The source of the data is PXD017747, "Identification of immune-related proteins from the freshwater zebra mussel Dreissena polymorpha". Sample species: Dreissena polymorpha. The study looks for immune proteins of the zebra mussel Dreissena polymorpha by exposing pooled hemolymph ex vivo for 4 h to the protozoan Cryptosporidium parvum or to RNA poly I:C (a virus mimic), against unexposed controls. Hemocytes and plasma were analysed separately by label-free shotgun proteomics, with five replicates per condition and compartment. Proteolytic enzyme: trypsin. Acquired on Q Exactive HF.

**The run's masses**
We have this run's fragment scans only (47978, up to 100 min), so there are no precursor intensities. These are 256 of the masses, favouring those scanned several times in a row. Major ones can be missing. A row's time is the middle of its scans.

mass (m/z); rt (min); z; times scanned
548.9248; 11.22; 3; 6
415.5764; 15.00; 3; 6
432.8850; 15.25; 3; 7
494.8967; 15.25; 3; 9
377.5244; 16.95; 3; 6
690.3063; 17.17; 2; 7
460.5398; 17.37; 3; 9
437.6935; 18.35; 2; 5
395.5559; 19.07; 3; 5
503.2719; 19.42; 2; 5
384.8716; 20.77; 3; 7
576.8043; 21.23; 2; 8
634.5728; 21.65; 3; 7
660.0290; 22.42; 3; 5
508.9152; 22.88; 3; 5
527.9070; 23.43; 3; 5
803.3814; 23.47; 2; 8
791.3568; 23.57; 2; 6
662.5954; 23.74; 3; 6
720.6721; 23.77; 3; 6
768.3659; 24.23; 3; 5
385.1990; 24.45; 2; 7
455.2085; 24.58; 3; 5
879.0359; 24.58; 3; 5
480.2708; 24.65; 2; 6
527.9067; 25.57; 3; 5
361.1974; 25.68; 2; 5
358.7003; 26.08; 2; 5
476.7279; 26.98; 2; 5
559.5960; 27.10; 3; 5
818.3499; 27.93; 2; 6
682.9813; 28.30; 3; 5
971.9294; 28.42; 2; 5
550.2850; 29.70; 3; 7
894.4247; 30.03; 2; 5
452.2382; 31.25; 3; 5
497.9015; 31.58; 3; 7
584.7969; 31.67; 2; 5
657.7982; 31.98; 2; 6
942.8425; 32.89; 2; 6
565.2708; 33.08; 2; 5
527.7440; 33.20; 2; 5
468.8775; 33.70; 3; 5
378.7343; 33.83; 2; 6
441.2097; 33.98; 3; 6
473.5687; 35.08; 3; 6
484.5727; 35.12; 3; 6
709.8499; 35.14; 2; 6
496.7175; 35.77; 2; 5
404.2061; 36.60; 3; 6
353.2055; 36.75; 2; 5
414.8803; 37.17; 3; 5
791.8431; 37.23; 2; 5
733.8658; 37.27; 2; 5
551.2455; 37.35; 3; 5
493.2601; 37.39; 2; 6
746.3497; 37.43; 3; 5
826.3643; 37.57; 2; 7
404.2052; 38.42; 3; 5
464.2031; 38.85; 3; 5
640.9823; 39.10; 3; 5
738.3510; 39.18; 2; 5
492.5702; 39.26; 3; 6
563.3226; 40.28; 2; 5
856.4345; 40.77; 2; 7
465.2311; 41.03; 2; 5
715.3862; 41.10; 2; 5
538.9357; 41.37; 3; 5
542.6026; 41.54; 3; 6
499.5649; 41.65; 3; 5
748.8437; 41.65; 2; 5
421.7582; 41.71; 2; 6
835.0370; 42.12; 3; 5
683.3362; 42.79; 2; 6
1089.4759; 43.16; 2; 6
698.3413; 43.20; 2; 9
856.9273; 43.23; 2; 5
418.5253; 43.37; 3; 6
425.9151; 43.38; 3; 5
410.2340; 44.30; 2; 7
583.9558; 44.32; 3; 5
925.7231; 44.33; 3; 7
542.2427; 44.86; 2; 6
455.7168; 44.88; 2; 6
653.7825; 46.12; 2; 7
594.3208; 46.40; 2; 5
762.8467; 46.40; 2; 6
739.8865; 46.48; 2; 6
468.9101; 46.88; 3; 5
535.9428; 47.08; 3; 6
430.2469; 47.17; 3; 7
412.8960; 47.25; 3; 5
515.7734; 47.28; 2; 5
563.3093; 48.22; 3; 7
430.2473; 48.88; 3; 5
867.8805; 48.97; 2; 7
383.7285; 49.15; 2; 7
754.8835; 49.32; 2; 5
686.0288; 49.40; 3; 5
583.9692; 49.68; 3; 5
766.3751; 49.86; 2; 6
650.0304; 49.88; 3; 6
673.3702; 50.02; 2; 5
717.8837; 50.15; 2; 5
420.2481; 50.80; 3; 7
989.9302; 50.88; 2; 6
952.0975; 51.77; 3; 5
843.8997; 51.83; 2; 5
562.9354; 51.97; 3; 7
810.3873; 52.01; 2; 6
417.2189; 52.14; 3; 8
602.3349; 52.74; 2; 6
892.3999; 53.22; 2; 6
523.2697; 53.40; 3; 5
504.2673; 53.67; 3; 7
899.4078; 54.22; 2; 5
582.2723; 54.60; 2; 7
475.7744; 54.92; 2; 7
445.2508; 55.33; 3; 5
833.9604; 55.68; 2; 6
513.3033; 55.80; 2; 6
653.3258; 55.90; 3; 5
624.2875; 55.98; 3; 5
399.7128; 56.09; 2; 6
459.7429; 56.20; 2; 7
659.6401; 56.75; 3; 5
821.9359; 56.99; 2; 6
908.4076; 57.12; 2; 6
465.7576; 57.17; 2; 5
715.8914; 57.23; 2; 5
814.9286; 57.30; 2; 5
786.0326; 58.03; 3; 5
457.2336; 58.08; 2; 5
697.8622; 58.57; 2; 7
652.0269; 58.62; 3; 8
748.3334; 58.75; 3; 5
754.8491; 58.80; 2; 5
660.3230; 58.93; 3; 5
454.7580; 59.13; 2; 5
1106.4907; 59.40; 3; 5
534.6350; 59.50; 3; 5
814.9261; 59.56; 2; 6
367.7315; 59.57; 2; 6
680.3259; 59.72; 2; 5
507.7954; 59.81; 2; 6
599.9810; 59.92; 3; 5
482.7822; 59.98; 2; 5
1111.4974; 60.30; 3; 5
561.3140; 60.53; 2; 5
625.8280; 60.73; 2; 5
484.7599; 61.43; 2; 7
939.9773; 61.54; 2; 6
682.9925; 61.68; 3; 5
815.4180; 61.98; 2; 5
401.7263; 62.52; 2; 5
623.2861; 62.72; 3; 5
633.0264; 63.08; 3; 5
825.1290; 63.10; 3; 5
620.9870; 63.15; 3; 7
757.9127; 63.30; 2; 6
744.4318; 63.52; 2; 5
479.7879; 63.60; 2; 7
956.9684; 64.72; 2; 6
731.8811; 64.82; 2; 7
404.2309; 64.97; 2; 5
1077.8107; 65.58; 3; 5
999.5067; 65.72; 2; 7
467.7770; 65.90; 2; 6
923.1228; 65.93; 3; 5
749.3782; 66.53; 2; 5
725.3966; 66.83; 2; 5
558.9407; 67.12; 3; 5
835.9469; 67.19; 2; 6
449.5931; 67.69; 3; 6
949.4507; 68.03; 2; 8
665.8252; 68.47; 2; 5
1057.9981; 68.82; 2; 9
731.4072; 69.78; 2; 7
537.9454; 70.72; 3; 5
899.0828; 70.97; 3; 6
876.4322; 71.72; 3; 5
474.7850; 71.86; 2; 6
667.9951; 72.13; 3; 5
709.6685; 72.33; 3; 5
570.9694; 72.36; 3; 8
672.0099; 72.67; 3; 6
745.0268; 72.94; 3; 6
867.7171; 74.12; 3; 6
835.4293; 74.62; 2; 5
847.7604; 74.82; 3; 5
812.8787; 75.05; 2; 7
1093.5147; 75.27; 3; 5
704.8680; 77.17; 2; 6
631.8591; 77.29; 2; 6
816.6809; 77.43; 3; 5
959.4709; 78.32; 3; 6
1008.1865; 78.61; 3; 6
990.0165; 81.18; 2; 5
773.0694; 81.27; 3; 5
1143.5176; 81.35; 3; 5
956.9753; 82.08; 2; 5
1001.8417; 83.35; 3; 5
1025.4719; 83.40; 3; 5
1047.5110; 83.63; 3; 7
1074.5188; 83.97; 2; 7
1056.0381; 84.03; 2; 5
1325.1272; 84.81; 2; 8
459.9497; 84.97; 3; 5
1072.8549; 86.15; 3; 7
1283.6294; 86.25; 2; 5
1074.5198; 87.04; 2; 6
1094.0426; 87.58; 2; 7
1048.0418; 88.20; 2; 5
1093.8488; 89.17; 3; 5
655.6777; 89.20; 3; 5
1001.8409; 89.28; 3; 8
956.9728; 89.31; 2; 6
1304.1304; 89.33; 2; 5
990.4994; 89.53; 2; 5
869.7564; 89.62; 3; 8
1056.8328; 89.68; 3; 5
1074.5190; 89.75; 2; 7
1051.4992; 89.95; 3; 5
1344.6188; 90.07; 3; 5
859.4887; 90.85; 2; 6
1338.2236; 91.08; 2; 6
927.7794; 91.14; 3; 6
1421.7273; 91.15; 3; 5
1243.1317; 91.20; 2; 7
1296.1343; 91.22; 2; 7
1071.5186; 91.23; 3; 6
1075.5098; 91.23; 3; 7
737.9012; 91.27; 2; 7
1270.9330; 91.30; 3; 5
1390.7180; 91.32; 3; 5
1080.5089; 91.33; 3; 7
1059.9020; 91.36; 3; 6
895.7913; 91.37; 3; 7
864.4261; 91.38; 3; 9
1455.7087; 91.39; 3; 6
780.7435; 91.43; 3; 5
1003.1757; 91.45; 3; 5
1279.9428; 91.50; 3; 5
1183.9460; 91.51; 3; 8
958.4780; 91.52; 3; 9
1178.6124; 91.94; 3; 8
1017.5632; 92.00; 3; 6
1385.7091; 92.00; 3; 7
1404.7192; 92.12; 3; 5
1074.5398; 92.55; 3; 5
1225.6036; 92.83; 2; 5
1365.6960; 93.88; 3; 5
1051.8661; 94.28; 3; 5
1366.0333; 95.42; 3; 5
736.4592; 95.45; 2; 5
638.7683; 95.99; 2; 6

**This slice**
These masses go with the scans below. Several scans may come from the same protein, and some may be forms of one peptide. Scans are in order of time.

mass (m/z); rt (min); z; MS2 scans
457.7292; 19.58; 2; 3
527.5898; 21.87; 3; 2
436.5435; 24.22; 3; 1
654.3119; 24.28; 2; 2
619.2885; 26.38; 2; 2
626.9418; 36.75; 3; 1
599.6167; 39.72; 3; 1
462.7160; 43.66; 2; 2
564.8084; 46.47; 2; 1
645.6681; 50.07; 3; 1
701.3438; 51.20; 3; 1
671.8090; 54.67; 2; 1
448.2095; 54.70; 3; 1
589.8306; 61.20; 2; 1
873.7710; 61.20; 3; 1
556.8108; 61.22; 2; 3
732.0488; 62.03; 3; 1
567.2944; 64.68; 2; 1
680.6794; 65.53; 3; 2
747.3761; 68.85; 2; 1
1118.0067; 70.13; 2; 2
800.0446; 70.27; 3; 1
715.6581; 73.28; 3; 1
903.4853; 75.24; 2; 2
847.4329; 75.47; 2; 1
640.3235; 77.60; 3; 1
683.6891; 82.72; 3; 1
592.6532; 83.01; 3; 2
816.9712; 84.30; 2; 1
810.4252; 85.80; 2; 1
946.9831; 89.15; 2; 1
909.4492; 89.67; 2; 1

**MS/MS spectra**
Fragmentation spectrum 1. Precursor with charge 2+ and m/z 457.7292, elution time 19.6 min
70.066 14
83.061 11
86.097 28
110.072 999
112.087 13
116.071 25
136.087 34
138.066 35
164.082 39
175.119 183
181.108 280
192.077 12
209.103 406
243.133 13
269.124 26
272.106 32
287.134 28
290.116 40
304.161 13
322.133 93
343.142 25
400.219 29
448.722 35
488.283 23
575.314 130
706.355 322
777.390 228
Best candidate: HC[+57.0215]SLIER, 0.95
Protein: Peroxisomal bifunctional enzyme (DPMN_149444, A0A9D4FCQ3)
Peak labels:
175.119,y1
304.161,y2
777.390,y6
287.134,y2-NH3
400.219,y3-NH3
448.722,precursor-H2O++
243.133,IE internal
86.097,imm(L/I)
110.072,imm(H)
112.087,imm(R-NH3)

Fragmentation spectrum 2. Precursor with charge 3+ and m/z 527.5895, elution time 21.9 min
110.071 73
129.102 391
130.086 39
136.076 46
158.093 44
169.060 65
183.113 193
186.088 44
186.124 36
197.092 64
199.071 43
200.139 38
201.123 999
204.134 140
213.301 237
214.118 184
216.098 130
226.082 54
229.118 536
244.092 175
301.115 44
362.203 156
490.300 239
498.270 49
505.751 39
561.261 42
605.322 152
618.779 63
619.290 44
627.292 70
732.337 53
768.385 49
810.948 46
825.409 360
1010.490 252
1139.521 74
Best candidate: VEVNEGQGYDKGTGK, 0.99
Protein: C1q domain-containing protein (DPMN_141410, A0A9D4G9X7)
Peak labels:
204.134,y2
362.203,y4
490.300,y5
605.322,y6
768.385,y7
825.409,y8
1010.490,y10
505.751,y10++
1139.521,y11
627.292,y12++
229.118,b2
129.102,y1-H2O
130.086,y1-NH3
186.124,y2-H2O
561.261,y11-H2O++
618.779,y12-NH3++
732.337,y14-H2O++
201.123,a2
158.093,GQ-CO internal
186.088,GQ internal
214.118,VN internal
216.098,GTG internal
226.082,NE-H2O internal
244.092,NE internal
301.115,NEG internal
136.076,imm(Y)

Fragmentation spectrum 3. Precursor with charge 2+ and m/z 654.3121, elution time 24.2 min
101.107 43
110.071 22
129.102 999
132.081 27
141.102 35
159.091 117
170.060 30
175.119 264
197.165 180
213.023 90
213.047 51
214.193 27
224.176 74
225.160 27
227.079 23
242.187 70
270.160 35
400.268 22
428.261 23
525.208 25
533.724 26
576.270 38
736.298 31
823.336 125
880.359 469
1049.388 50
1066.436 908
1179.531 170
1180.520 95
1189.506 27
Best candidate: KIWGSC[+57.0215]TNADR, 0.99
Protein: GH16 domain-containing protein (DPMN_188878, A0A9D4DRI8)
Peak labels:
175.119,y1
576.270,y5
736.298,y6
823.336,y7
880.359,y8
1066.436,y9
533.724,y9++
1179.531,y10
242.187,b2
428.261,b3
525.208,y9-NH3++
224.176,b2-H2O
225.160,b2-NH3
101.107,a1
214.193,a2
400.268,a3
159.091,imm(W)

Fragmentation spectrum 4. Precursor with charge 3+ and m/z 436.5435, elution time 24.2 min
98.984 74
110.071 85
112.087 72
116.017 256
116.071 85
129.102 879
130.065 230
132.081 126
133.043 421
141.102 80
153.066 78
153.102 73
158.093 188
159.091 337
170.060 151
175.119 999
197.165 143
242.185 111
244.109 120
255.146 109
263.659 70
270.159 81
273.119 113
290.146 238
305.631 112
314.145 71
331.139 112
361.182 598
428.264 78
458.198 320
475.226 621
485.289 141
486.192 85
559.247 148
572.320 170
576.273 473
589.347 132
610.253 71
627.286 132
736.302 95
Same neutral mass as scan 3, in a different charge state and at about the same time. Shared peaks include scan 3's b2, b3, y1, y5 and y6.
Best candidate: KIWGSC[+57.0215]TNADR, 0.99
Protein: GH16 domain-containing protein (DPMN_188878, A0A9D4DRI8)
Peak labels:
175.119,y1
290.146,y2
361.182,y3
475.226,y4
576.273,y5
736.302,y6
242.185,b2
428.264,b3
485.289,b4
572.320,b5
158.093,y1-NH3
273.119,y2-NH3
458.198,y4-NH3
559.247,y5-NH3
244.109,WG internal
331.139,WGS internal
112.087,imm(R-NH3)
133.043,imm(C(cam))
159.091,imm(W)

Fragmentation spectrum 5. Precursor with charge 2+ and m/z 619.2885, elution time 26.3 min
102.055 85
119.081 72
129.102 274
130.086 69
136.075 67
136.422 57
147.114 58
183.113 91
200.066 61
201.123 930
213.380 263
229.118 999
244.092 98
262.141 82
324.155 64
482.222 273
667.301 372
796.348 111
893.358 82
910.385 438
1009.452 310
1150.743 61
Against scan 2, the neutral mass is about 343.18 Da lighter. The peaks in common include that scan's b2. Shifted by that mass: scan 2's y5 to 147.114 (y1 here), y6 to 262.141 (y2 here), y8 to 482.222 (y4 here), y10 to 667.301 (y6 here), y11 to 796.348 (y7 here).
Best candidate: VEVNEGQGYDK, 0.99
Protein: C1q domain-containing protein (DPMN_141410, A0A9D4G9X7)
Peak labels:
147.114,y1
262.141,y2
482.222,y4
667.301,y6
796.348,y7
910.385,y8
1009.452,y9
229.118,b2
129.102,y1-H2O
130.086,y1-NH3
893.358,y8-NH3
201.123,a2
244.092,NE internal
102.055,imm(E)
136.075,imm(Y)

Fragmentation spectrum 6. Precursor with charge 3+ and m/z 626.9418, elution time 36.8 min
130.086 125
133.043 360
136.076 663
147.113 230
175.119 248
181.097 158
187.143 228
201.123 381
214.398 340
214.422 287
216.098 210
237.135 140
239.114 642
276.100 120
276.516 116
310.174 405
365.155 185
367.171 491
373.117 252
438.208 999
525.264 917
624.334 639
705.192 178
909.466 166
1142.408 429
Best candidate: THQAPC[+57.0215]DC[+57.0215]GDIVSQYK, 0.99
Protein: Fibrinogen C-terminal domain-containing protein (DPMN_184616, A0A9D4I6J8)
Peak labels:
147.113,y1
310.174,y2
525.264,y4
624.334,y5
909.466,y8
239.114,b2
367.171,b3
438.208,b4
1142.408,b10
130.086,y1-NH3
216.098,SQ internal
373.117,PC[+57.0215]D internal
705.192,PC[+57.0215]DC[+57.0215]GD internal
133.043,imm(C(cam))
136.076,imm(Y)

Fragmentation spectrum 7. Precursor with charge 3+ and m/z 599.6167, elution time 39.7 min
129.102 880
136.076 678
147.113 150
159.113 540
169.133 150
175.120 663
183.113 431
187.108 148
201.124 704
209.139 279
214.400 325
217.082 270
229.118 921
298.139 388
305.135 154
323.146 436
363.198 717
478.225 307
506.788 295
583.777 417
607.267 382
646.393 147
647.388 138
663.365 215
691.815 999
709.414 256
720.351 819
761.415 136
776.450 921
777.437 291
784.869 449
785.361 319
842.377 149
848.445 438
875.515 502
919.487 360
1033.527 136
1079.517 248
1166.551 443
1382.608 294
Best candidate: LDSVSESC[+57.0215]AKLEDSTR, 0.99
Protein: Short-chain collagen C4-like (DPMN_034599, A0A9D4M7T8)
Peak labels:
175.120,y1
363.198,y3
478.225,y4
607.267,y5
720.351,y6
848.445,y7
919.487,y8
1079.517,y9
1166.551,y10
583.777,y10++
1382.608,y12
691.815,y12++
784.869,y14++
842.377,y15++
229.118,b2
298.139,b3-H2O
201.124,a2
159.113,SV-CO internal
187.108,SV internal
217.082,SE internal

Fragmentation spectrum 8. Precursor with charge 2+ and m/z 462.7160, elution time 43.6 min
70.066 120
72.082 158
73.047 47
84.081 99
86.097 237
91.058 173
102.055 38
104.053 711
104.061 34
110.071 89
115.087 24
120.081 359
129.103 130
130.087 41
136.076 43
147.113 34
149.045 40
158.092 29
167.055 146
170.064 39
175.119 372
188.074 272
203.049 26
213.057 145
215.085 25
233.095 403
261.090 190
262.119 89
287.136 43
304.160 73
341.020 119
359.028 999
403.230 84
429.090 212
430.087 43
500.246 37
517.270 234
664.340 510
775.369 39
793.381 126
Best candidate: MEFNVER, 0.99
Protein: Short-chain collagen C4-like (DPMN_034599, A0A9D4M7T8)
Peak labels:
175.119,y1
304.160,y2
403.230,y3
517.270,y4
664.340,y5
793.381,y6
261.090,b2
158.092,y1-NH3
287.136,y2-NH3
500.246,y4-NH3
775.369,y6-H2O
233.095,a2
262.119,FN internal
72.082,imm(V)
102.055,imm(E)
104.053,imm(M)
120.081,imm(F)

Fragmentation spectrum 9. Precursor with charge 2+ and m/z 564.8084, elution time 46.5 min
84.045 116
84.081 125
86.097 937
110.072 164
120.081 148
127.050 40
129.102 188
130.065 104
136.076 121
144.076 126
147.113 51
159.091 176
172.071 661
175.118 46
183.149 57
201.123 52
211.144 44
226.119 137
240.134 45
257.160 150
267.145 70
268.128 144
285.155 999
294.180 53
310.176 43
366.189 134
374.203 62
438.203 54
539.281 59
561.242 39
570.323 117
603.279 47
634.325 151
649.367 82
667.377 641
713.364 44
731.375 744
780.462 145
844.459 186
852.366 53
Best candidate: NGILPPVM[+15.9949]SGK, 0.99
Protein: GH16 domain-containing protein (DPMN_188878, A0A9D4DRI8)
Peak labels:
147.113,y1
438.203,y4
634.325,y6
731.375,y7
366.189,y7++
844.459,y8
172.071,b2
285.155,b3
129.102,y1-H2O
374.203,y4-CH4SO
570.323,y6-CH4SO
667.377,y7-CH4SO
713.364,y7-H2O
780.462,y8-CH4SO
267.145,b3-H2O
268.128,b3-NH3
144.076,a2
257.160,a3
183.149,LP-CO internal
211.144,LP internal
294.180,PPV internal
84.081,imm(K-NH3)
86.097,imm(L/I)

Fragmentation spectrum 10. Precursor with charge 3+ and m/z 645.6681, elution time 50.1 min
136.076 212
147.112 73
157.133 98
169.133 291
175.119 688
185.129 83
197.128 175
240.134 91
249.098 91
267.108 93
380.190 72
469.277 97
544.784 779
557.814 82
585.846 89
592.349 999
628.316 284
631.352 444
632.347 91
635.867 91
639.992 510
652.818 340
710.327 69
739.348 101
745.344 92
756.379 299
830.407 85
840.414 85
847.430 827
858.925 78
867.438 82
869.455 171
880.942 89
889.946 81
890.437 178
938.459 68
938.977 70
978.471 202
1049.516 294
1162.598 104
Best candidate: RVIFDTDMALQANRER, 0.99
Protein: Uncharacterized protein (DPMN_001002, A0A9D4MJ36)
Peak labels:
175.119,y1
544.784,y9++
652.818,y11++
710.327,y12++
840.414,y14++
889.946,y15++
631.352,b5
847.430,b7
978.471,b8
1049.516,b9
1162.598,b10
880.942,b15++
628.316,y5-NH3
756.379,y6-NH3
869.455,y7-NH3
830.407,b7-NH3
639.992,precursor-NH3+++
157.133,AL-CO internal
185.129,AL internal

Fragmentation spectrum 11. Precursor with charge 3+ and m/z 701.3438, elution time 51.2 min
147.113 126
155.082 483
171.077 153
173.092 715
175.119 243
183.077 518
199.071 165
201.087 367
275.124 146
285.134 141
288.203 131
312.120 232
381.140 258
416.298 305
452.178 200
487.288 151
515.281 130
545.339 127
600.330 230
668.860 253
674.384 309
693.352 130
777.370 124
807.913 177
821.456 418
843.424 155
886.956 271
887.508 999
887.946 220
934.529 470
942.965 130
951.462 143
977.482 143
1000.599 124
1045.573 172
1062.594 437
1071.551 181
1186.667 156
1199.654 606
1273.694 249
Best candidate: EAESAMFHHQLFEELRK, 0.99
Protein: Pyruvate kinase (DPMN_181123, A0A9D4I507)
Peak labels:
147.113,y1
416.298,y3
545.339,y4
674.384,y5
821.456,y6
934.529,y7
1062.594,y8
1199.654,y9
600.330,y9++
668.860,y10++
807.913,y12++
843.424,y13++
886.956,y14++
951.462,y15++
201.087,b2
1045.573,y8-NH3
942.965,y15-NH3++
183.077,b2-H2O
312.120,b3-H2O
173.092,a2
275.124,HH internal
285.134,FH internal

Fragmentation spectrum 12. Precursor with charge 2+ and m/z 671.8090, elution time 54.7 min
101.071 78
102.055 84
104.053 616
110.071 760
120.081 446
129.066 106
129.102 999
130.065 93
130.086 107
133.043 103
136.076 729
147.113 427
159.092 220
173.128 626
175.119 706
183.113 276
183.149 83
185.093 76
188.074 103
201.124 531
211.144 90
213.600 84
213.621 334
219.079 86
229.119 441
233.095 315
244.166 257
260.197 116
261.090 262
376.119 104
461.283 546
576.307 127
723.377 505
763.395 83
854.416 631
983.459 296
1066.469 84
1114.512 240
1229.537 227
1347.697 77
Best candidate: IDMEMFDGTKR, 0.99
Protein: Fibrinogen C-terminal domain-containing protein (DPMN_184616, A0A9D4I6J8)
Peak labels:
175.119,y1
461.283,y4
576.307,y5
723.377,y6
854.416,y7
983.459,y8
1114.512,y9
1229.537,y10
229.119,b2
201.124,a2
233.095,ME-CO internal
261.090,ME internal
376.119,DME internal
102.055,imm(E)
104.053,imm(M)
120.081,imm(F)

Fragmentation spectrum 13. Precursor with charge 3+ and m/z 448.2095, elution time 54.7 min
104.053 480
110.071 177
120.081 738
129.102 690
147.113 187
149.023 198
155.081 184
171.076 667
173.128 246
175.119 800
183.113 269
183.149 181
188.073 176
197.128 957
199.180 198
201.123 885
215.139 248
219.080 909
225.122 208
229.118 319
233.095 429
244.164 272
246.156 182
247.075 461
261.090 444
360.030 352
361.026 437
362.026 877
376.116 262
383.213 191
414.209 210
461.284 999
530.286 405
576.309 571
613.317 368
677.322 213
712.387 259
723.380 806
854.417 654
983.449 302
The same neutral mass as scan 12, at another charge and at about the same time. Recurring here: scan 12's b2, y1, y4, y5, y6, y7 and y8.
Best candidate: IDMEMFDGTKR, 0.99
Protein: Fibrinogen C-terminal domain-containing protein (DPMN_184616, A0A9D4I6J8)
Peak labels:
175.119,y1
461.284,y4
576.309,y5
723.380,y6
854.417,y7
983.449,y8
229.118,b2
201.123,a2
376.116,DME internal
104.053,imm(M)
120.081,imm(F)

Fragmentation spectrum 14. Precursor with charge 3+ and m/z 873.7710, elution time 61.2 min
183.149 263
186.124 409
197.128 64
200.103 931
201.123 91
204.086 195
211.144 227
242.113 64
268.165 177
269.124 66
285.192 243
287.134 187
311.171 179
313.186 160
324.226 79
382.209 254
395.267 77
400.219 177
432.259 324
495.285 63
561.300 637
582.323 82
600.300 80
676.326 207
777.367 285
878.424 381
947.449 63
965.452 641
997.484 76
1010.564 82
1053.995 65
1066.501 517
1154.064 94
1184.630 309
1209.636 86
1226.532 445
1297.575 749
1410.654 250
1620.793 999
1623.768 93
Best candidate: GAALSLDGEGKPIIAC[+57.0215]TSTTDEGISR, 0.99
Protein: Acetyl-CoA hydrolase (DPMN_118906, A0A9D4JRH9)
Peak labels:
432.259,y4
561.300,y5
676.326,y6
777.367,y7
878.424,y8
965.452,y9
1066.501,y10
1226.532,y11
1297.575,y12
1410.654,y13
1620.793,y15
1053.995,y20++
1154.064,y22++
200.103,b3
313.186,b4
400.219,b5
1209.636,b13
947.449,y9-H2O
382.209,b5-H2O
285.192,a4
183.149,PI-CO internal
186.124,GK internal
201.123,LS internal
211.144,PI internal
324.226,PII internal
395.267,PIIA internal

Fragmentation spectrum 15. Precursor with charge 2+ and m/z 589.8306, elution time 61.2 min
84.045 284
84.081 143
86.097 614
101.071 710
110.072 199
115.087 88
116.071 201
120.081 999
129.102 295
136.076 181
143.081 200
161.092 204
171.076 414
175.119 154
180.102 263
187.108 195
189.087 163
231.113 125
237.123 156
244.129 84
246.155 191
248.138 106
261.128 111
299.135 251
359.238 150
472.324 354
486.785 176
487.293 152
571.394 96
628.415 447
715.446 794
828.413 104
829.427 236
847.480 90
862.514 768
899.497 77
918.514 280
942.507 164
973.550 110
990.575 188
Best candidate: STQFSGVLIRA, 0.99
Protein: C1q domain-containing protein (DPMN_141410, A0A9D4G9X7)
Peak labels:
246.155,y2
359.238,y3
472.324,y4
571.394,y5
628.415,y6
715.446,y7
862.514,y8
990.575,y9
189.087,b2
973.550,y9-NH3
486.785,y9-H2O++
171.076,b2-H2O
299.135,b3-H2O
161.092,a2
244.129,SGV internal
84.045,imm(Q-NH3)
86.097,imm(L/I)
101.071,imm(Q)
120.081,imm(F)

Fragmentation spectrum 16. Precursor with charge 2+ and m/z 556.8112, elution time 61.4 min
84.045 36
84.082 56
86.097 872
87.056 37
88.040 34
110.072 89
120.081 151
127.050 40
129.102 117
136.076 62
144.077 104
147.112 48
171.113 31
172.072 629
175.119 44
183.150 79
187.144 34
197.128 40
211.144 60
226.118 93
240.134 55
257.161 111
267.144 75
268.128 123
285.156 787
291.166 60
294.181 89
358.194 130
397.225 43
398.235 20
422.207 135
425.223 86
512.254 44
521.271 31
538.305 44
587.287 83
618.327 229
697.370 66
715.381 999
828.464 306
Against scan 9, this peptide measures about 15.99 Da lighter. The peaks in common include that scan's b2, b3 and y1. Moved by the same mass, divided by the ion's charge: that scan's y4 to 422.207, y6 to 618.327, y7 to 715.381, y7++ to 358.194, y8 to 828.464.
Best candidate: NGILPPVMSGK, 0.99
Protein: GH16 domain-containing protein (DPMN_188878, A0A9D4DRI8)
Peak labels:
147.112,y1
291.166,y3
422.207,y4
521.271,y5
618.327,y6
715.381,y7
358.194,y7++
828.464,y8
172.072,b2
285.156,b3
398.235,b4
129.102,y1-H2O
697.370,y7-H2O
267.144,b3-H2O
268.128,b3-NH3
87.056,a1
144.077,a2
257.161,a3
171.113,GI internal
183.150,LP-CO internal
197.128,PV internal
211.144,LP internal
294.181,PPV internal
425.223,PPVM internal
512.254,PPVMS internal
84.082,imm(K-NH3)
86.097,imm(L/I)

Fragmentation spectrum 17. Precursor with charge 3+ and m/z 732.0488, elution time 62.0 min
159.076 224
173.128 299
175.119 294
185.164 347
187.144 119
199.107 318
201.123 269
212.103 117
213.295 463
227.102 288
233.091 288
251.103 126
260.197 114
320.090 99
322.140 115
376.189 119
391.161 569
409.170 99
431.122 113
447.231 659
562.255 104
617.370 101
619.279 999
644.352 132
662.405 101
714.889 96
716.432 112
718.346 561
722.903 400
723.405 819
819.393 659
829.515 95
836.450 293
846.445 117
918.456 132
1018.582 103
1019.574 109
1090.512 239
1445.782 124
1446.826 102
Best candidate: IVKDFLIQM[+15.9949]GDVTVGDGTGGR, 0.90
Protein: Peptidyl-prolyl cis-trans isomerase (DPMN_112725, A0A9D4KH20)
Peak labels:
175.119,y1
447.231,y5
562.255,y6
619.279,y7
718.346,y8
819.393,y9
918.456,y10
1090.512,y12
716.432,b6
829.515,b7
185.164,a2
159.076,GT internal
173.128,VT-CO internal
201.123,VT internal
320.090,M[+15.9949]GD internal
376.189,DFL internal

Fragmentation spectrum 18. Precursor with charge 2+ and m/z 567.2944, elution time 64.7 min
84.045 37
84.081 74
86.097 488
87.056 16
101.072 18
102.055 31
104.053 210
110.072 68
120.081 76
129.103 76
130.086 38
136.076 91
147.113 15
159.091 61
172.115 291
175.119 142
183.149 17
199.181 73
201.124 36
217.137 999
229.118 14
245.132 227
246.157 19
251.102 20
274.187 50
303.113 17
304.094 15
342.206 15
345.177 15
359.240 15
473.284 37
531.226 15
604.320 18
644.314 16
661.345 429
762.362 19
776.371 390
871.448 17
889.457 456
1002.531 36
Best candidate: MIIDGMNIAR, 0.99
Protein: Pyruvate kinase (DPMN_181123, A0A9D4I507)
Peak labels:
175.119,y1
246.157,y2
359.240,y3
473.284,y4
604.320,y5
661.345,y6
776.371,y7
889.457,y8
245.132,b2
644.314,y6-NH3
871.448,y8-H2O
217.137,a2
201.124,ID-CO internal
229.118,ID internal
303.113,GMN internal
304.094,DGM internal
86.097,imm(L/I)
87.056,imm(N)
104.053,imm(M)

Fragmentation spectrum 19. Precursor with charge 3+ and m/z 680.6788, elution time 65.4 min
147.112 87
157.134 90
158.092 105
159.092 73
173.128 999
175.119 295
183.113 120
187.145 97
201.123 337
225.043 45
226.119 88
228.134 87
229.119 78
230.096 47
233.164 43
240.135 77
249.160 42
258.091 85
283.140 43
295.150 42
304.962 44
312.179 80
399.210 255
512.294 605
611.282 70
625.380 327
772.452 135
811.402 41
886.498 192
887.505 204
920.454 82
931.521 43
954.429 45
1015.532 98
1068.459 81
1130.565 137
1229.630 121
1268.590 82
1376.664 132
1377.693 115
Best candidate: SIYGDKFVDENFILSHR, 0.99
Protein: Peptidyl-prolyl cis-trans isomerase (DPMN_112725, A0A9D4KH20)
Peak labels:
175.119,y1
312.179,y2
399.210,y3
512.294,y4
625.380,y5
772.452,y6
886.498,y7
1015.532,y8
1130.565,y9
1229.630,y10
920.454,y15++
201.123,b2
811.402,b7
1268.590,b11
158.092,y1-NH3
295.150,y2-NH3
183.113,b2-H2O
173.128,a2
887.505,y7 isotope

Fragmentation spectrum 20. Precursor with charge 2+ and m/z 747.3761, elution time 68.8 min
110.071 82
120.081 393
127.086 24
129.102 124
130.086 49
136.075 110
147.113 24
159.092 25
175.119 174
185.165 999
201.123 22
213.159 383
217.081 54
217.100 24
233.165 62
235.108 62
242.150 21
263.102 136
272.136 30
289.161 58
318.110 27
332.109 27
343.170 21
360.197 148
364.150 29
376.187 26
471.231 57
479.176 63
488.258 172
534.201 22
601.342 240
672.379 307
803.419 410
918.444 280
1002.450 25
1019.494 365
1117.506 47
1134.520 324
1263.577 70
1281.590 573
Best candidate: VIFDTDMALQANR, 0.99
Protein: Uncharacterized protein (DPMN_001002, A0A9D4MJ36)
Peak labels:
175.119,y1
289.161,y2
360.197,y3
488.258,y4
601.342,y5
672.379,y6
803.419,y7
918.444,y8
1019.494,y9
1134.520,y10
1281.590,y11
213.159,b2
272.136,y2-NH3
343.170,y3-NH3
471.231,y4-NH3
1263.577,y11-H2O
185.165,a2
217.081,DT internal
235.108,FD-CO internal
242.150,LQ internal
263.102,FD internal
318.110,DMA internal
332.109,DTD internal
364.150,FDT internal
376.187,IFD internal
479.176,FDTD internal
120.081,imm(F)

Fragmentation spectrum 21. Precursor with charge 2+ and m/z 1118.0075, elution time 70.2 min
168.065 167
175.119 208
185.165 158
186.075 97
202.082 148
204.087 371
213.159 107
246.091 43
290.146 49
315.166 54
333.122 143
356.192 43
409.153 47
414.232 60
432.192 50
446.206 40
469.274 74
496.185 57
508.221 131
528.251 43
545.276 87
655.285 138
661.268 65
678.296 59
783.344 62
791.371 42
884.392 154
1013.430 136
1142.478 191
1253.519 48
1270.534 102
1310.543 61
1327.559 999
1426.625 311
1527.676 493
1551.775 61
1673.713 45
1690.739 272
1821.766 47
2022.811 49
Best candidate: VISNMYTVGQEETQFSMDR, 0.99
Protein: Uncharacterized protein (DPMN_001002, A0A9D4MJ36)
Peak labels:
175.119,y1
290.146,y2
508.221,y4
655.285,y5
783.344,y6
884.392,y7
1013.430,y8
1142.478,y9
1270.534,y10
1327.559,y11
1426.625,y12
1527.676,y13
1690.739,y14
1821.766,y15
213.159,b2
414.232,b4
545.276,b5
1253.519,y10-NH3
1310.543,y11-NH3
1673.713,y14-NH3
528.251,b5-NH3
791.371,b7-H2O
185.165,a2
202.082,SN internal
246.091,NM internal
315.166,ISN internal
333.122,SNM internal
409.153,NMY internal
446.206,ISNM internal
496.185,SNMY internal

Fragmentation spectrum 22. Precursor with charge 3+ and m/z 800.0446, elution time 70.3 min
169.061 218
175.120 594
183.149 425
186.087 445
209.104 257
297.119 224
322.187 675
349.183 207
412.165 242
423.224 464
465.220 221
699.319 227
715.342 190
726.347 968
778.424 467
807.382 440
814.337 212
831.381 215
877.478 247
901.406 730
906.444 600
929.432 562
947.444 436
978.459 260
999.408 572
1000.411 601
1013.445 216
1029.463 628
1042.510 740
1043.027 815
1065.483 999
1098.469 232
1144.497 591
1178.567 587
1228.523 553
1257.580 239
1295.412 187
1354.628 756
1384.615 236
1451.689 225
Best candidate: AHQQSFFTPPIDQGETYEFR, 0.99
Protein: Uncharacterized protein (DPMN_063894, A0A9D4CC80)
Peak labels:
175.120,y1
322.187,y2
715.342,y5
901.406,y7
1029.463,y8
1144.497,y9
1257.580,y10
1354.628,y11
1451.689,y12
726.347,y12++
209.104,b2
465.220,b4
699.319,b6
947.444,b8
929.432,b8-H2O
186.087,QG internal
423.224,PPID internal

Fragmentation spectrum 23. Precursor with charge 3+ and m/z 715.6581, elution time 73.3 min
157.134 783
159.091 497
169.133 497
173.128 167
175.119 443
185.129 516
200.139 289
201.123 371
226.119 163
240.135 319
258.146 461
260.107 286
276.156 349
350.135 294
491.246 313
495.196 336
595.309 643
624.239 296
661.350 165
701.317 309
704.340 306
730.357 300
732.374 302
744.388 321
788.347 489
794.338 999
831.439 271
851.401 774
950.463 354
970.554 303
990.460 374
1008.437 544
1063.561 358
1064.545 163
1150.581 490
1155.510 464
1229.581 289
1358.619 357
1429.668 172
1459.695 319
Best candidate: ANHGDELGPVFGYSFDYEK, 0.90
Protein: Carboxylic ester hydrolase (DPMN_011865, A0A9D4N4U1)
Peak labels:
276.156,y2
701.317,y5
788.347,y6
1008.437,y8
1155.510,y9
495.196,b5
624.239,b6
794.338,b8
990.460,b10
258.146,y2-H2O
350.135,SFD internal

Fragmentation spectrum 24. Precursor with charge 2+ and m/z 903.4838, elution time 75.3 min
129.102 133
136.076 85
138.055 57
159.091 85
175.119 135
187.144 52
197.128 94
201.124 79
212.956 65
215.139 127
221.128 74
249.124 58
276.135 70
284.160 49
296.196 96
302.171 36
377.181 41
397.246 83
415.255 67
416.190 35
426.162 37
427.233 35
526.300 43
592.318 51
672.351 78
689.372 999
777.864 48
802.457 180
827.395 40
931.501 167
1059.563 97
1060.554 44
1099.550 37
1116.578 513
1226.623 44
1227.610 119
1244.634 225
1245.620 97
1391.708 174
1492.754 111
Best candidate: LTVTFQGQEIPGGGFVR, 0.75; or other, 0.25
Peak labels:
175.119,y1
592.318,y6
689.372,y7
802.457,y8
931.501,y9
1059.563,y10
1116.578,y11
1244.634,y12
1391.708,y13
1492.754,y14
215.139,b2
415.255,b4
672.351,y7-NH3
1099.550,y11-NH3
1226.623,y12-H2O
1227.610,y12-NH3
197.128,b2-H2O
296.196,b3-H2O
397.246,b4-H2O
187.144,a2
201.124,TV internal
221.128,TF-CO internal
249.124,TF internal
276.135,FQ internal
284.160,TVT-H2O internal
302.171,TVT internal
377.181,TFQ internal
416.190,PGGGF internal

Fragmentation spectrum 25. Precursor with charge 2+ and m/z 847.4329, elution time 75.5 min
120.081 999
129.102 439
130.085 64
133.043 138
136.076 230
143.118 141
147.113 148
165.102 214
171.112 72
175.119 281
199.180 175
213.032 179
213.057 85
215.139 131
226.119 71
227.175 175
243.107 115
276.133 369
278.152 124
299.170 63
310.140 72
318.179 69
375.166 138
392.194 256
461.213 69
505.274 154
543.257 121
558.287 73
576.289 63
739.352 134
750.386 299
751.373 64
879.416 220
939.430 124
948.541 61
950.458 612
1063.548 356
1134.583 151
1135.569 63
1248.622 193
Best candidate: GLFQNAIAESGTLNMK, 0.99
Protein: Carboxylic ester hydrolase (DPMN_011865, A0A9D4N4U1)
Peak labels:
147.113,y1
278.152,y2
392.194,y3
505.274,y4
750.386,y7
879.416,y8
950.458,y9
1063.548,y10
1134.583,y11
1248.622,y12
171.112,b2
318.179,b3
129.102,y1-H2O
130.085,y1-NH3
375.166,y3-NH3
543.257,b5-NH3
143.118,a2
215.139,TL internal
243.107,QN internal
276.133,FQ internal
299.170,NAI internal
461.213,FQNA internal
120.081,imm(F)

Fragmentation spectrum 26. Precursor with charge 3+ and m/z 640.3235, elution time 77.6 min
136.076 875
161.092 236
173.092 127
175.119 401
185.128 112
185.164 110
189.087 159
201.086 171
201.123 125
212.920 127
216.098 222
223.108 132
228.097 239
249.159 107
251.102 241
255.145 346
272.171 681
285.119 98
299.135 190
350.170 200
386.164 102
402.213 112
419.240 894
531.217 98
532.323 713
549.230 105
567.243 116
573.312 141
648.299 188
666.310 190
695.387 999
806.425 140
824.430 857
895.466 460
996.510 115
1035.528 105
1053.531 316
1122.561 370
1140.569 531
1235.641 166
Best candidate: TSQSYVISGTAEYLFPR, 0.99
Protein: Uncharacterized protein (DPMN_001002, A0A9D4MJ36)
Peak labels:
175.119,y1
272.171,y2
419.240,y3
532.323,y4
695.387,y5
824.430,y6
895.466,y7
996.510,y8
1053.531,y9
1140.569,y10
189.087,b2
567.243,b5
666.310,b6
255.145,y2-NH3
402.213,y3-NH3
806.425,y6-H2O
1035.528,y9-H2O
1122.561,y10-H2O
1235.641,y11-H2O
299.135,b3-H2O
386.164,b4-H2O
549.230,b5-H2O
648.299,b6-H2O
161.092,a2
173.092,TA internal
201.086,AE internal
201.123,IS internal
216.098,SQ internal
223.108,SY-CO internal
251.102,SY internal
350.170,SYV internal
136.076,imm(Y)

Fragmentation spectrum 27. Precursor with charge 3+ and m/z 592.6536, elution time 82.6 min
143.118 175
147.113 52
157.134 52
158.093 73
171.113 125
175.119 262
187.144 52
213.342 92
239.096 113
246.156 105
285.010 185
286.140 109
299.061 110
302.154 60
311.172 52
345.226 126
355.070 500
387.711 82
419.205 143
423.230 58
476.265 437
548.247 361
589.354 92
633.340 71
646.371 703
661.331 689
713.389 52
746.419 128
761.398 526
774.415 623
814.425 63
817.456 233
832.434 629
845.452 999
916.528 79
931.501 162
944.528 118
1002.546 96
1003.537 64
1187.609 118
Best candidate: RFDEILAVADGIMVAR, 0.99
Protein: Pyruvate kinase (DPMN_181123, A0A9D4I507)
Peak labels:
175.119,y1
246.156,y2
345.226,y3
476.265,y4
589.354,y5
646.371,y6
761.398,y7
832.434,y8
931.501,y9
1002.546,y10
419.205,b3
548.247,b4
661.331,b5
774.415,b6
387.711,b6++
845.452,b7
423.230,b7++
944.528,b8
1187.609,b11
158.093,y1-NH3
814.425,y8-H2O
633.340,a5
746.419,a6
817.456,a7
916.528,a8
143.118,AV-CO internal
171.113,AV internal
286.140,VAD internal
302.154,GIM internal

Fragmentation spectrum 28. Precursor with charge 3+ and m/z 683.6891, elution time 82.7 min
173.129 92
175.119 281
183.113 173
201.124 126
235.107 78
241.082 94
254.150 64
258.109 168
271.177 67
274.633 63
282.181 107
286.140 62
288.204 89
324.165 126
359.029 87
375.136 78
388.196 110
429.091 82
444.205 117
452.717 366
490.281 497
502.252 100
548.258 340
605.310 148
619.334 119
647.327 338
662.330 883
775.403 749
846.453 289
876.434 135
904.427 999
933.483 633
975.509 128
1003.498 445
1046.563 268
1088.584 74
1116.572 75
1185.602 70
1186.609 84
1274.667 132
Best candidate: RNYNVQEVLSALGDMAIR, 0.99
Protein: Uncharacterized protein (DPMN_001002, A0A9D4MJ36)
Peak labels:
175.119,y1
288.204,y2
490.281,y4
605.310,y5
662.330,y6
846.453,y8
933.483,y9
1046.563,y10
548.258,b4
274.633,b4++
647.327,b5
324.165,b5++
388.196,b6++
904.427,b7
452.717,b7++
1003.498,b8
502.252,b8++
1116.572,b9
271.177,y2-NH3
444.205,b7-NH3++
1185.602,b10-H2O
619.334,a5
876.434,a7
1088.584,a9
173.129,LS-CO internal
183.113,LS-H2O internal
201.124,LS internal
258.109,QE internal
286.140,LGD internal
375.136,GDMA internal
1186.609,b10-H2O isotope

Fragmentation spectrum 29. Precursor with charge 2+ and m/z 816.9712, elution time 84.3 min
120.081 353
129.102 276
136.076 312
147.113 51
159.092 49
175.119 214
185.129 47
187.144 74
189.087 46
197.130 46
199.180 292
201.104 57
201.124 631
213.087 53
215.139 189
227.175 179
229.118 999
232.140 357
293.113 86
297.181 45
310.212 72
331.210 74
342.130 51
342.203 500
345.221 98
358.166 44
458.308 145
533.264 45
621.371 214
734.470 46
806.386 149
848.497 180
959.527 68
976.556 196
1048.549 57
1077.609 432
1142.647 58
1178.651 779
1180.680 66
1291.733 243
Best candidate: DLLLTTQNIYLIGR, 0.99
Protein: Uncharacterized protein (DPMN_114026, A0A9D4KJ51)
Peak labels:
175.119,y1
232.140,y2
345.221,y3
458.308,y4
621.371,y5
848.497,y7
976.556,y8
1077.609,y9
1178.651,y10
1291.733,y11
229.118,b2
342.203,b3
959.527,y8-NH3
201.124,a2
187.144,LT-CO internal
197.130,LT-H2O internal
199.180,LL-CO internal
215.139,LT internal
227.175,LL internal
136.076,imm(Y)

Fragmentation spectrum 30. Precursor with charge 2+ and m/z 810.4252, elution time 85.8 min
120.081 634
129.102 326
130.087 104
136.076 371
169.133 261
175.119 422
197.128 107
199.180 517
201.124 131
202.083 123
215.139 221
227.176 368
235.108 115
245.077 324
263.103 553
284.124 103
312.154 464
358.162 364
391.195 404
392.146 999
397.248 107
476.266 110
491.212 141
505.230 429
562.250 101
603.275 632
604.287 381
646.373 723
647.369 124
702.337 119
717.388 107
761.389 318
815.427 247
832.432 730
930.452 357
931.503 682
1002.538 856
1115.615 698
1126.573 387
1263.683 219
Against scan 27, this peptide measures about 156.10 Da lighter. Recurring here: that scan's y1, y4, y6, y7, y8, y9 and y10. Shifted by that mass: that scan's b3 to 263.103 (b2 here), b4 to 392.146 (b3 here), b5 to 505.230 (b4 here).
Best candidate: FDEILAVADGIMVAR, 0.99
Protein: Pyruvate kinase (DPMN_181123, A0A9D4I507)
Peak labels:
175.119,y1
476.266,y4
646.373,y6
761.389,y7
832.432,y8
931.503,y9
1002.538,y10
1115.615,y11
263.103,b2
392.146,b3
505.230,b4
1126.573,b11-H2O
235.108,a2
199.180,IL-CO internal
227.176,IL internal
245.077,DE internal
358.162,DEI internal
120.081,imm(F)
Probable co-eluting peptide: GGESDSETIELALPVDLVPDSER (3+, m/z 810.06): y3 391.195, y5 603.275, y6 702.337, y7 815.427, y8 930.452

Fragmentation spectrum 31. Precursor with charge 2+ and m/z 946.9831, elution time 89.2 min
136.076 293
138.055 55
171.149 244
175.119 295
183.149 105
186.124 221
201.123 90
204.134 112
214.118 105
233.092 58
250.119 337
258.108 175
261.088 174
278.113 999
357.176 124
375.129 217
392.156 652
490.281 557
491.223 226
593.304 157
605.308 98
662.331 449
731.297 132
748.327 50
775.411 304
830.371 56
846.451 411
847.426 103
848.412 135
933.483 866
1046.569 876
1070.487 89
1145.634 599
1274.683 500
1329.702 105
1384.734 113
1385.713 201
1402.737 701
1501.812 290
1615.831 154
Compared with scan 28, this peptide measures about 156.09 Da lighter. The peaks in common include that scan's y1, y4, y5, y6, y8, y9 and y10. Shifted by that mass: that scan's b4 to 392.156 (b3 here), b5 to 491.223 (b4 here), b7 to 748.327 (b6 here).
Best candidate: NYNVQEVLSALGDMAIR, 0.99
Protein: Uncharacterized protein (DPMN_001002, A0A9D4MJ36)
Peak labels:
175.119,y1
490.281,y4
605.308,y5
662.331,y6
775.411,y7
846.451,y8
933.483,y9
1046.569,y10
1145.634,y11
1274.683,y12
1402.737,y13
1501.812,y14
278.113,b2
392.156,b3
491.223,b4
748.327,b6
1384.734,y13-H2O
1385.713,y13-NH3
261.088,b2-NH3
375.129,b3-NH3
731.297,b6-NH3
830.371,b7-NH3
250.119,a2
186.124,NV-CO internal
201.123,LS internal
214.118,NV internal
258.108,QE internal
357.176,VQE internal
136.076,imm(Y)

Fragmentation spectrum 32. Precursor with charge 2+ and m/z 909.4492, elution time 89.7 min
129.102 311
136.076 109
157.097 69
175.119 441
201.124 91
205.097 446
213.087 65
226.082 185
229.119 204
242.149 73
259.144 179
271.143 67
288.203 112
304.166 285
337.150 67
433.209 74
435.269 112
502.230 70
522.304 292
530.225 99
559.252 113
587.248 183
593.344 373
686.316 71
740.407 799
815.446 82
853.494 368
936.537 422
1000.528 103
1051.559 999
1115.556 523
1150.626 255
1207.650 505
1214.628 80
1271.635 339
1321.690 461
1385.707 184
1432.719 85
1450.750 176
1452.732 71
Best candidate: FGVENGVDM[+15.9949]IFASFIR, 0.99
Protein: Pyruvate kinase (DPMN_181123, A0A9D4I507)
Peak labels:
175.119,y1
288.203,y2
435.269,y3
522.304,y4
593.344,y5
740.407,y6
853.494,y7
1000.528,y8
1115.556,y9
1214.628,y10
1271.635,y11
205.097,b2
304.166,b3
433.209,b4
936.537,y8-CH4SO
1051.559,y9-CH4SO
1150.626,y10-CH4SO
1207.650,y11-CH4SO
1321.690,y12-CH4SO
530.225,b5-NH3
587.248,b6-NH3
686.316,b7-NH3
129.102,GV-CO internal
157.097,GV internal
201.124,VE-CO internal
229.119,VE internal

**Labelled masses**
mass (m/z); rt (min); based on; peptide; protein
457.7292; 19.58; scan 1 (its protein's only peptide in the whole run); HC[+57.0215]SLIER; Peroxisomal bifunctional enzyme (A0A9D4FCQ3) (rests on one peptide)
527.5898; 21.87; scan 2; VEVNEGQGYDKGTGK; C1q domain-containing protein (A0A9D4G9X7)
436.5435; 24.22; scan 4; KIWGSC[+57.0215]TNADR; GH16 domain-containing protein (A0A9D4DRI8)
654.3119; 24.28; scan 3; KIWGSC[+57.0215]TNADR; GH16 domain-containing protein (A0A9D4DRI8)
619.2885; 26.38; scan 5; VEVNEGQGYDK; C1q domain-containing protein (A0A9D4G9X7)
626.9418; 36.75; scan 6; THQAPC[+57.0215]DC[+57.0215]GDIVSQYK; Fibrinogen C-terminal domain-containing protein (A0A9D4I6J8)
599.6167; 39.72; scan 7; LDSVSESC[+57.0215]AKLEDSTR; Short-chain collagen C4-like (A0A9D4M7T8)
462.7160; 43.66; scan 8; MEFNVER; Short-chain collagen C4-like (A0A9D4M7T8)
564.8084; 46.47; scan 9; NGILPPVM[+15.9949]SGK; GH16 domain-containing protein (A0A9D4DRI8)
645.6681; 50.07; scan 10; RVIFDTDMALQANRER; Uncharacterized protein (A0A9D4MJ36)
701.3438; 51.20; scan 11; EAESAMFHHQLFEELRK; Pyruvate kinase (A0A9D4I507)
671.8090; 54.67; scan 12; IDMEMFDGTKR; Fibrinogen C-terminal domain-containing protein (A0A9D4I6J8)
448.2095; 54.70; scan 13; IDMEMFDGTKR; Fibrinogen C-terminal domain-containing protein (A0A9D4I6J8)
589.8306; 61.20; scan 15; STQFSGVLIRA; C1q domain-containing protein (A0A9D4G9X7)
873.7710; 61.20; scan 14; GAALSLDGEGKPIIAC[+57.0215]TSTTDEGISR; Acetyl-CoA hydrolase (A0A9D4JRH9)
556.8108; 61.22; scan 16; NGILPPVMSGK; GH16 domain-containing protein (A0A9D4DRI8)
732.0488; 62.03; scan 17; IVKDFLIQM[+15.9949]GDVTVGDGTGGR; Peptidyl-prolyl cis-trans isomerase (A0A9D4KH20)
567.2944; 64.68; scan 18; MIIDGMNIAR; Pyruvate kinase (A0A9D4I507)
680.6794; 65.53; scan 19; SIYGDKFVDENFILSHR; Peptidyl-prolyl cis-trans isomerase (A0A9D4KH20)
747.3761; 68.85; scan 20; VIFDTDMALQANR; Uncharacterized protein (A0A9D4MJ36)
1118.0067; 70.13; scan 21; VISNMYTVGQEETQFSMDR; Uncharacterized protein (A0A9D4MJ36)
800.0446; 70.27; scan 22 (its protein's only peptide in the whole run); AHQQSFFTPPIDQGETYEFR; Uncharacterized protein (A0A9D4CC80) (rests on one peptide)
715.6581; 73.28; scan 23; ANHGDELGPVFGYSFDYEK; Carboxylic ester hydrolase (A0A9D4N4U1)
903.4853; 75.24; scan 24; LTVTFQGQEIPGGGFVR (uncertain); -
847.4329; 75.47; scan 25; GLFQNAIAESGTLNMK; Carboxylic ester hydrolase (A0A9D4N4U1)
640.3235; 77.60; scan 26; TSQSYVISGTAEYLFPR; Uncharacterized protein (A0A9D4MJ36)
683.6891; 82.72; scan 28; RNYNVQEVLSALGDMAIR; Uncharacterized protein (A0A9D4MJ36)
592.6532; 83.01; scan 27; RFDEILAVADGIMVAR; Pyruvate kinase (A0A9D4I507)
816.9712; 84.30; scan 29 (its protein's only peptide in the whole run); DLLLTTQNIYLIGR; Uncharacterized protein (A0A9D4KJ51) (rests on one peptide)
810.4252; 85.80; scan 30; FDEILAVADGIMVAR; Pyruvate kinase (A0A9D4I507)
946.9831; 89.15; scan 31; NYNVQEVLSALGDMAIR; Uncharacterized protein (A0A9D4MJ36)
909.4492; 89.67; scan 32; FGVENGVDM[+15.9949]IFASFIR; Pyruvate kinase (A0A9D4I507)

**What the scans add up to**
- Scans 2, 5 and 15: 3 peptides of C1q domain-containing protein (DPMN_141410, A0A9D4G9X7). These scans cover residues 165-179 and 260-270 of its 270 residues.
- Scans 3, 4, 9 and 16: 2 peptides of GH16 domain-containing protein (DPMN_188878, A0A9D4DRI8). These scans cover residues 221-231 and 240-250 of its 473 residues.
- Scans 6, 12 and 13: 2 peptides of Fibrinogen C-terminal domain-containing protein (DPMN_184616, A0A9D4I6J8). These scans cover residues 61-76 and 284-294 of its 405 residues.
- Scans 7 and 8: 2 peptides of Short-chain collagen C4-like (DPMN_034599, A0A9D4M7T8). These scans cover residues 44-50 and 55-70 of its 258 residues.
- Scans 10, 20, 21, 26, 28 and 31: 6 peptides of Uncharacterized protein (DPMN_001002, A0A9D4MJ36). These scans cover residues 117-133, 166-184, 201-218 and 232-247 of its 319 residues.
- Scans 11, 18, 27, 30 and 32: 5 peptides of Pyruvate kinase (DPMN_181123, A0A9D4I507). These scans cover residues 120-129, 283-298, 331-346 and 436-452 of its 630 residues.
- Scans 17 and 19: 2 peptides of Peptidyl-prolyl cis-trans isomerase (DPMN_112725, A0A9D4KH20). These scans cover residues 87-124 of its 219 residues.
- Scans 23 and 25: 2 peptides of Carboxylic ester hydrolase (DPMN_011865, A0A9D4N4U1). These scans cover residues 232-247 and 470-488 of its 614 residues.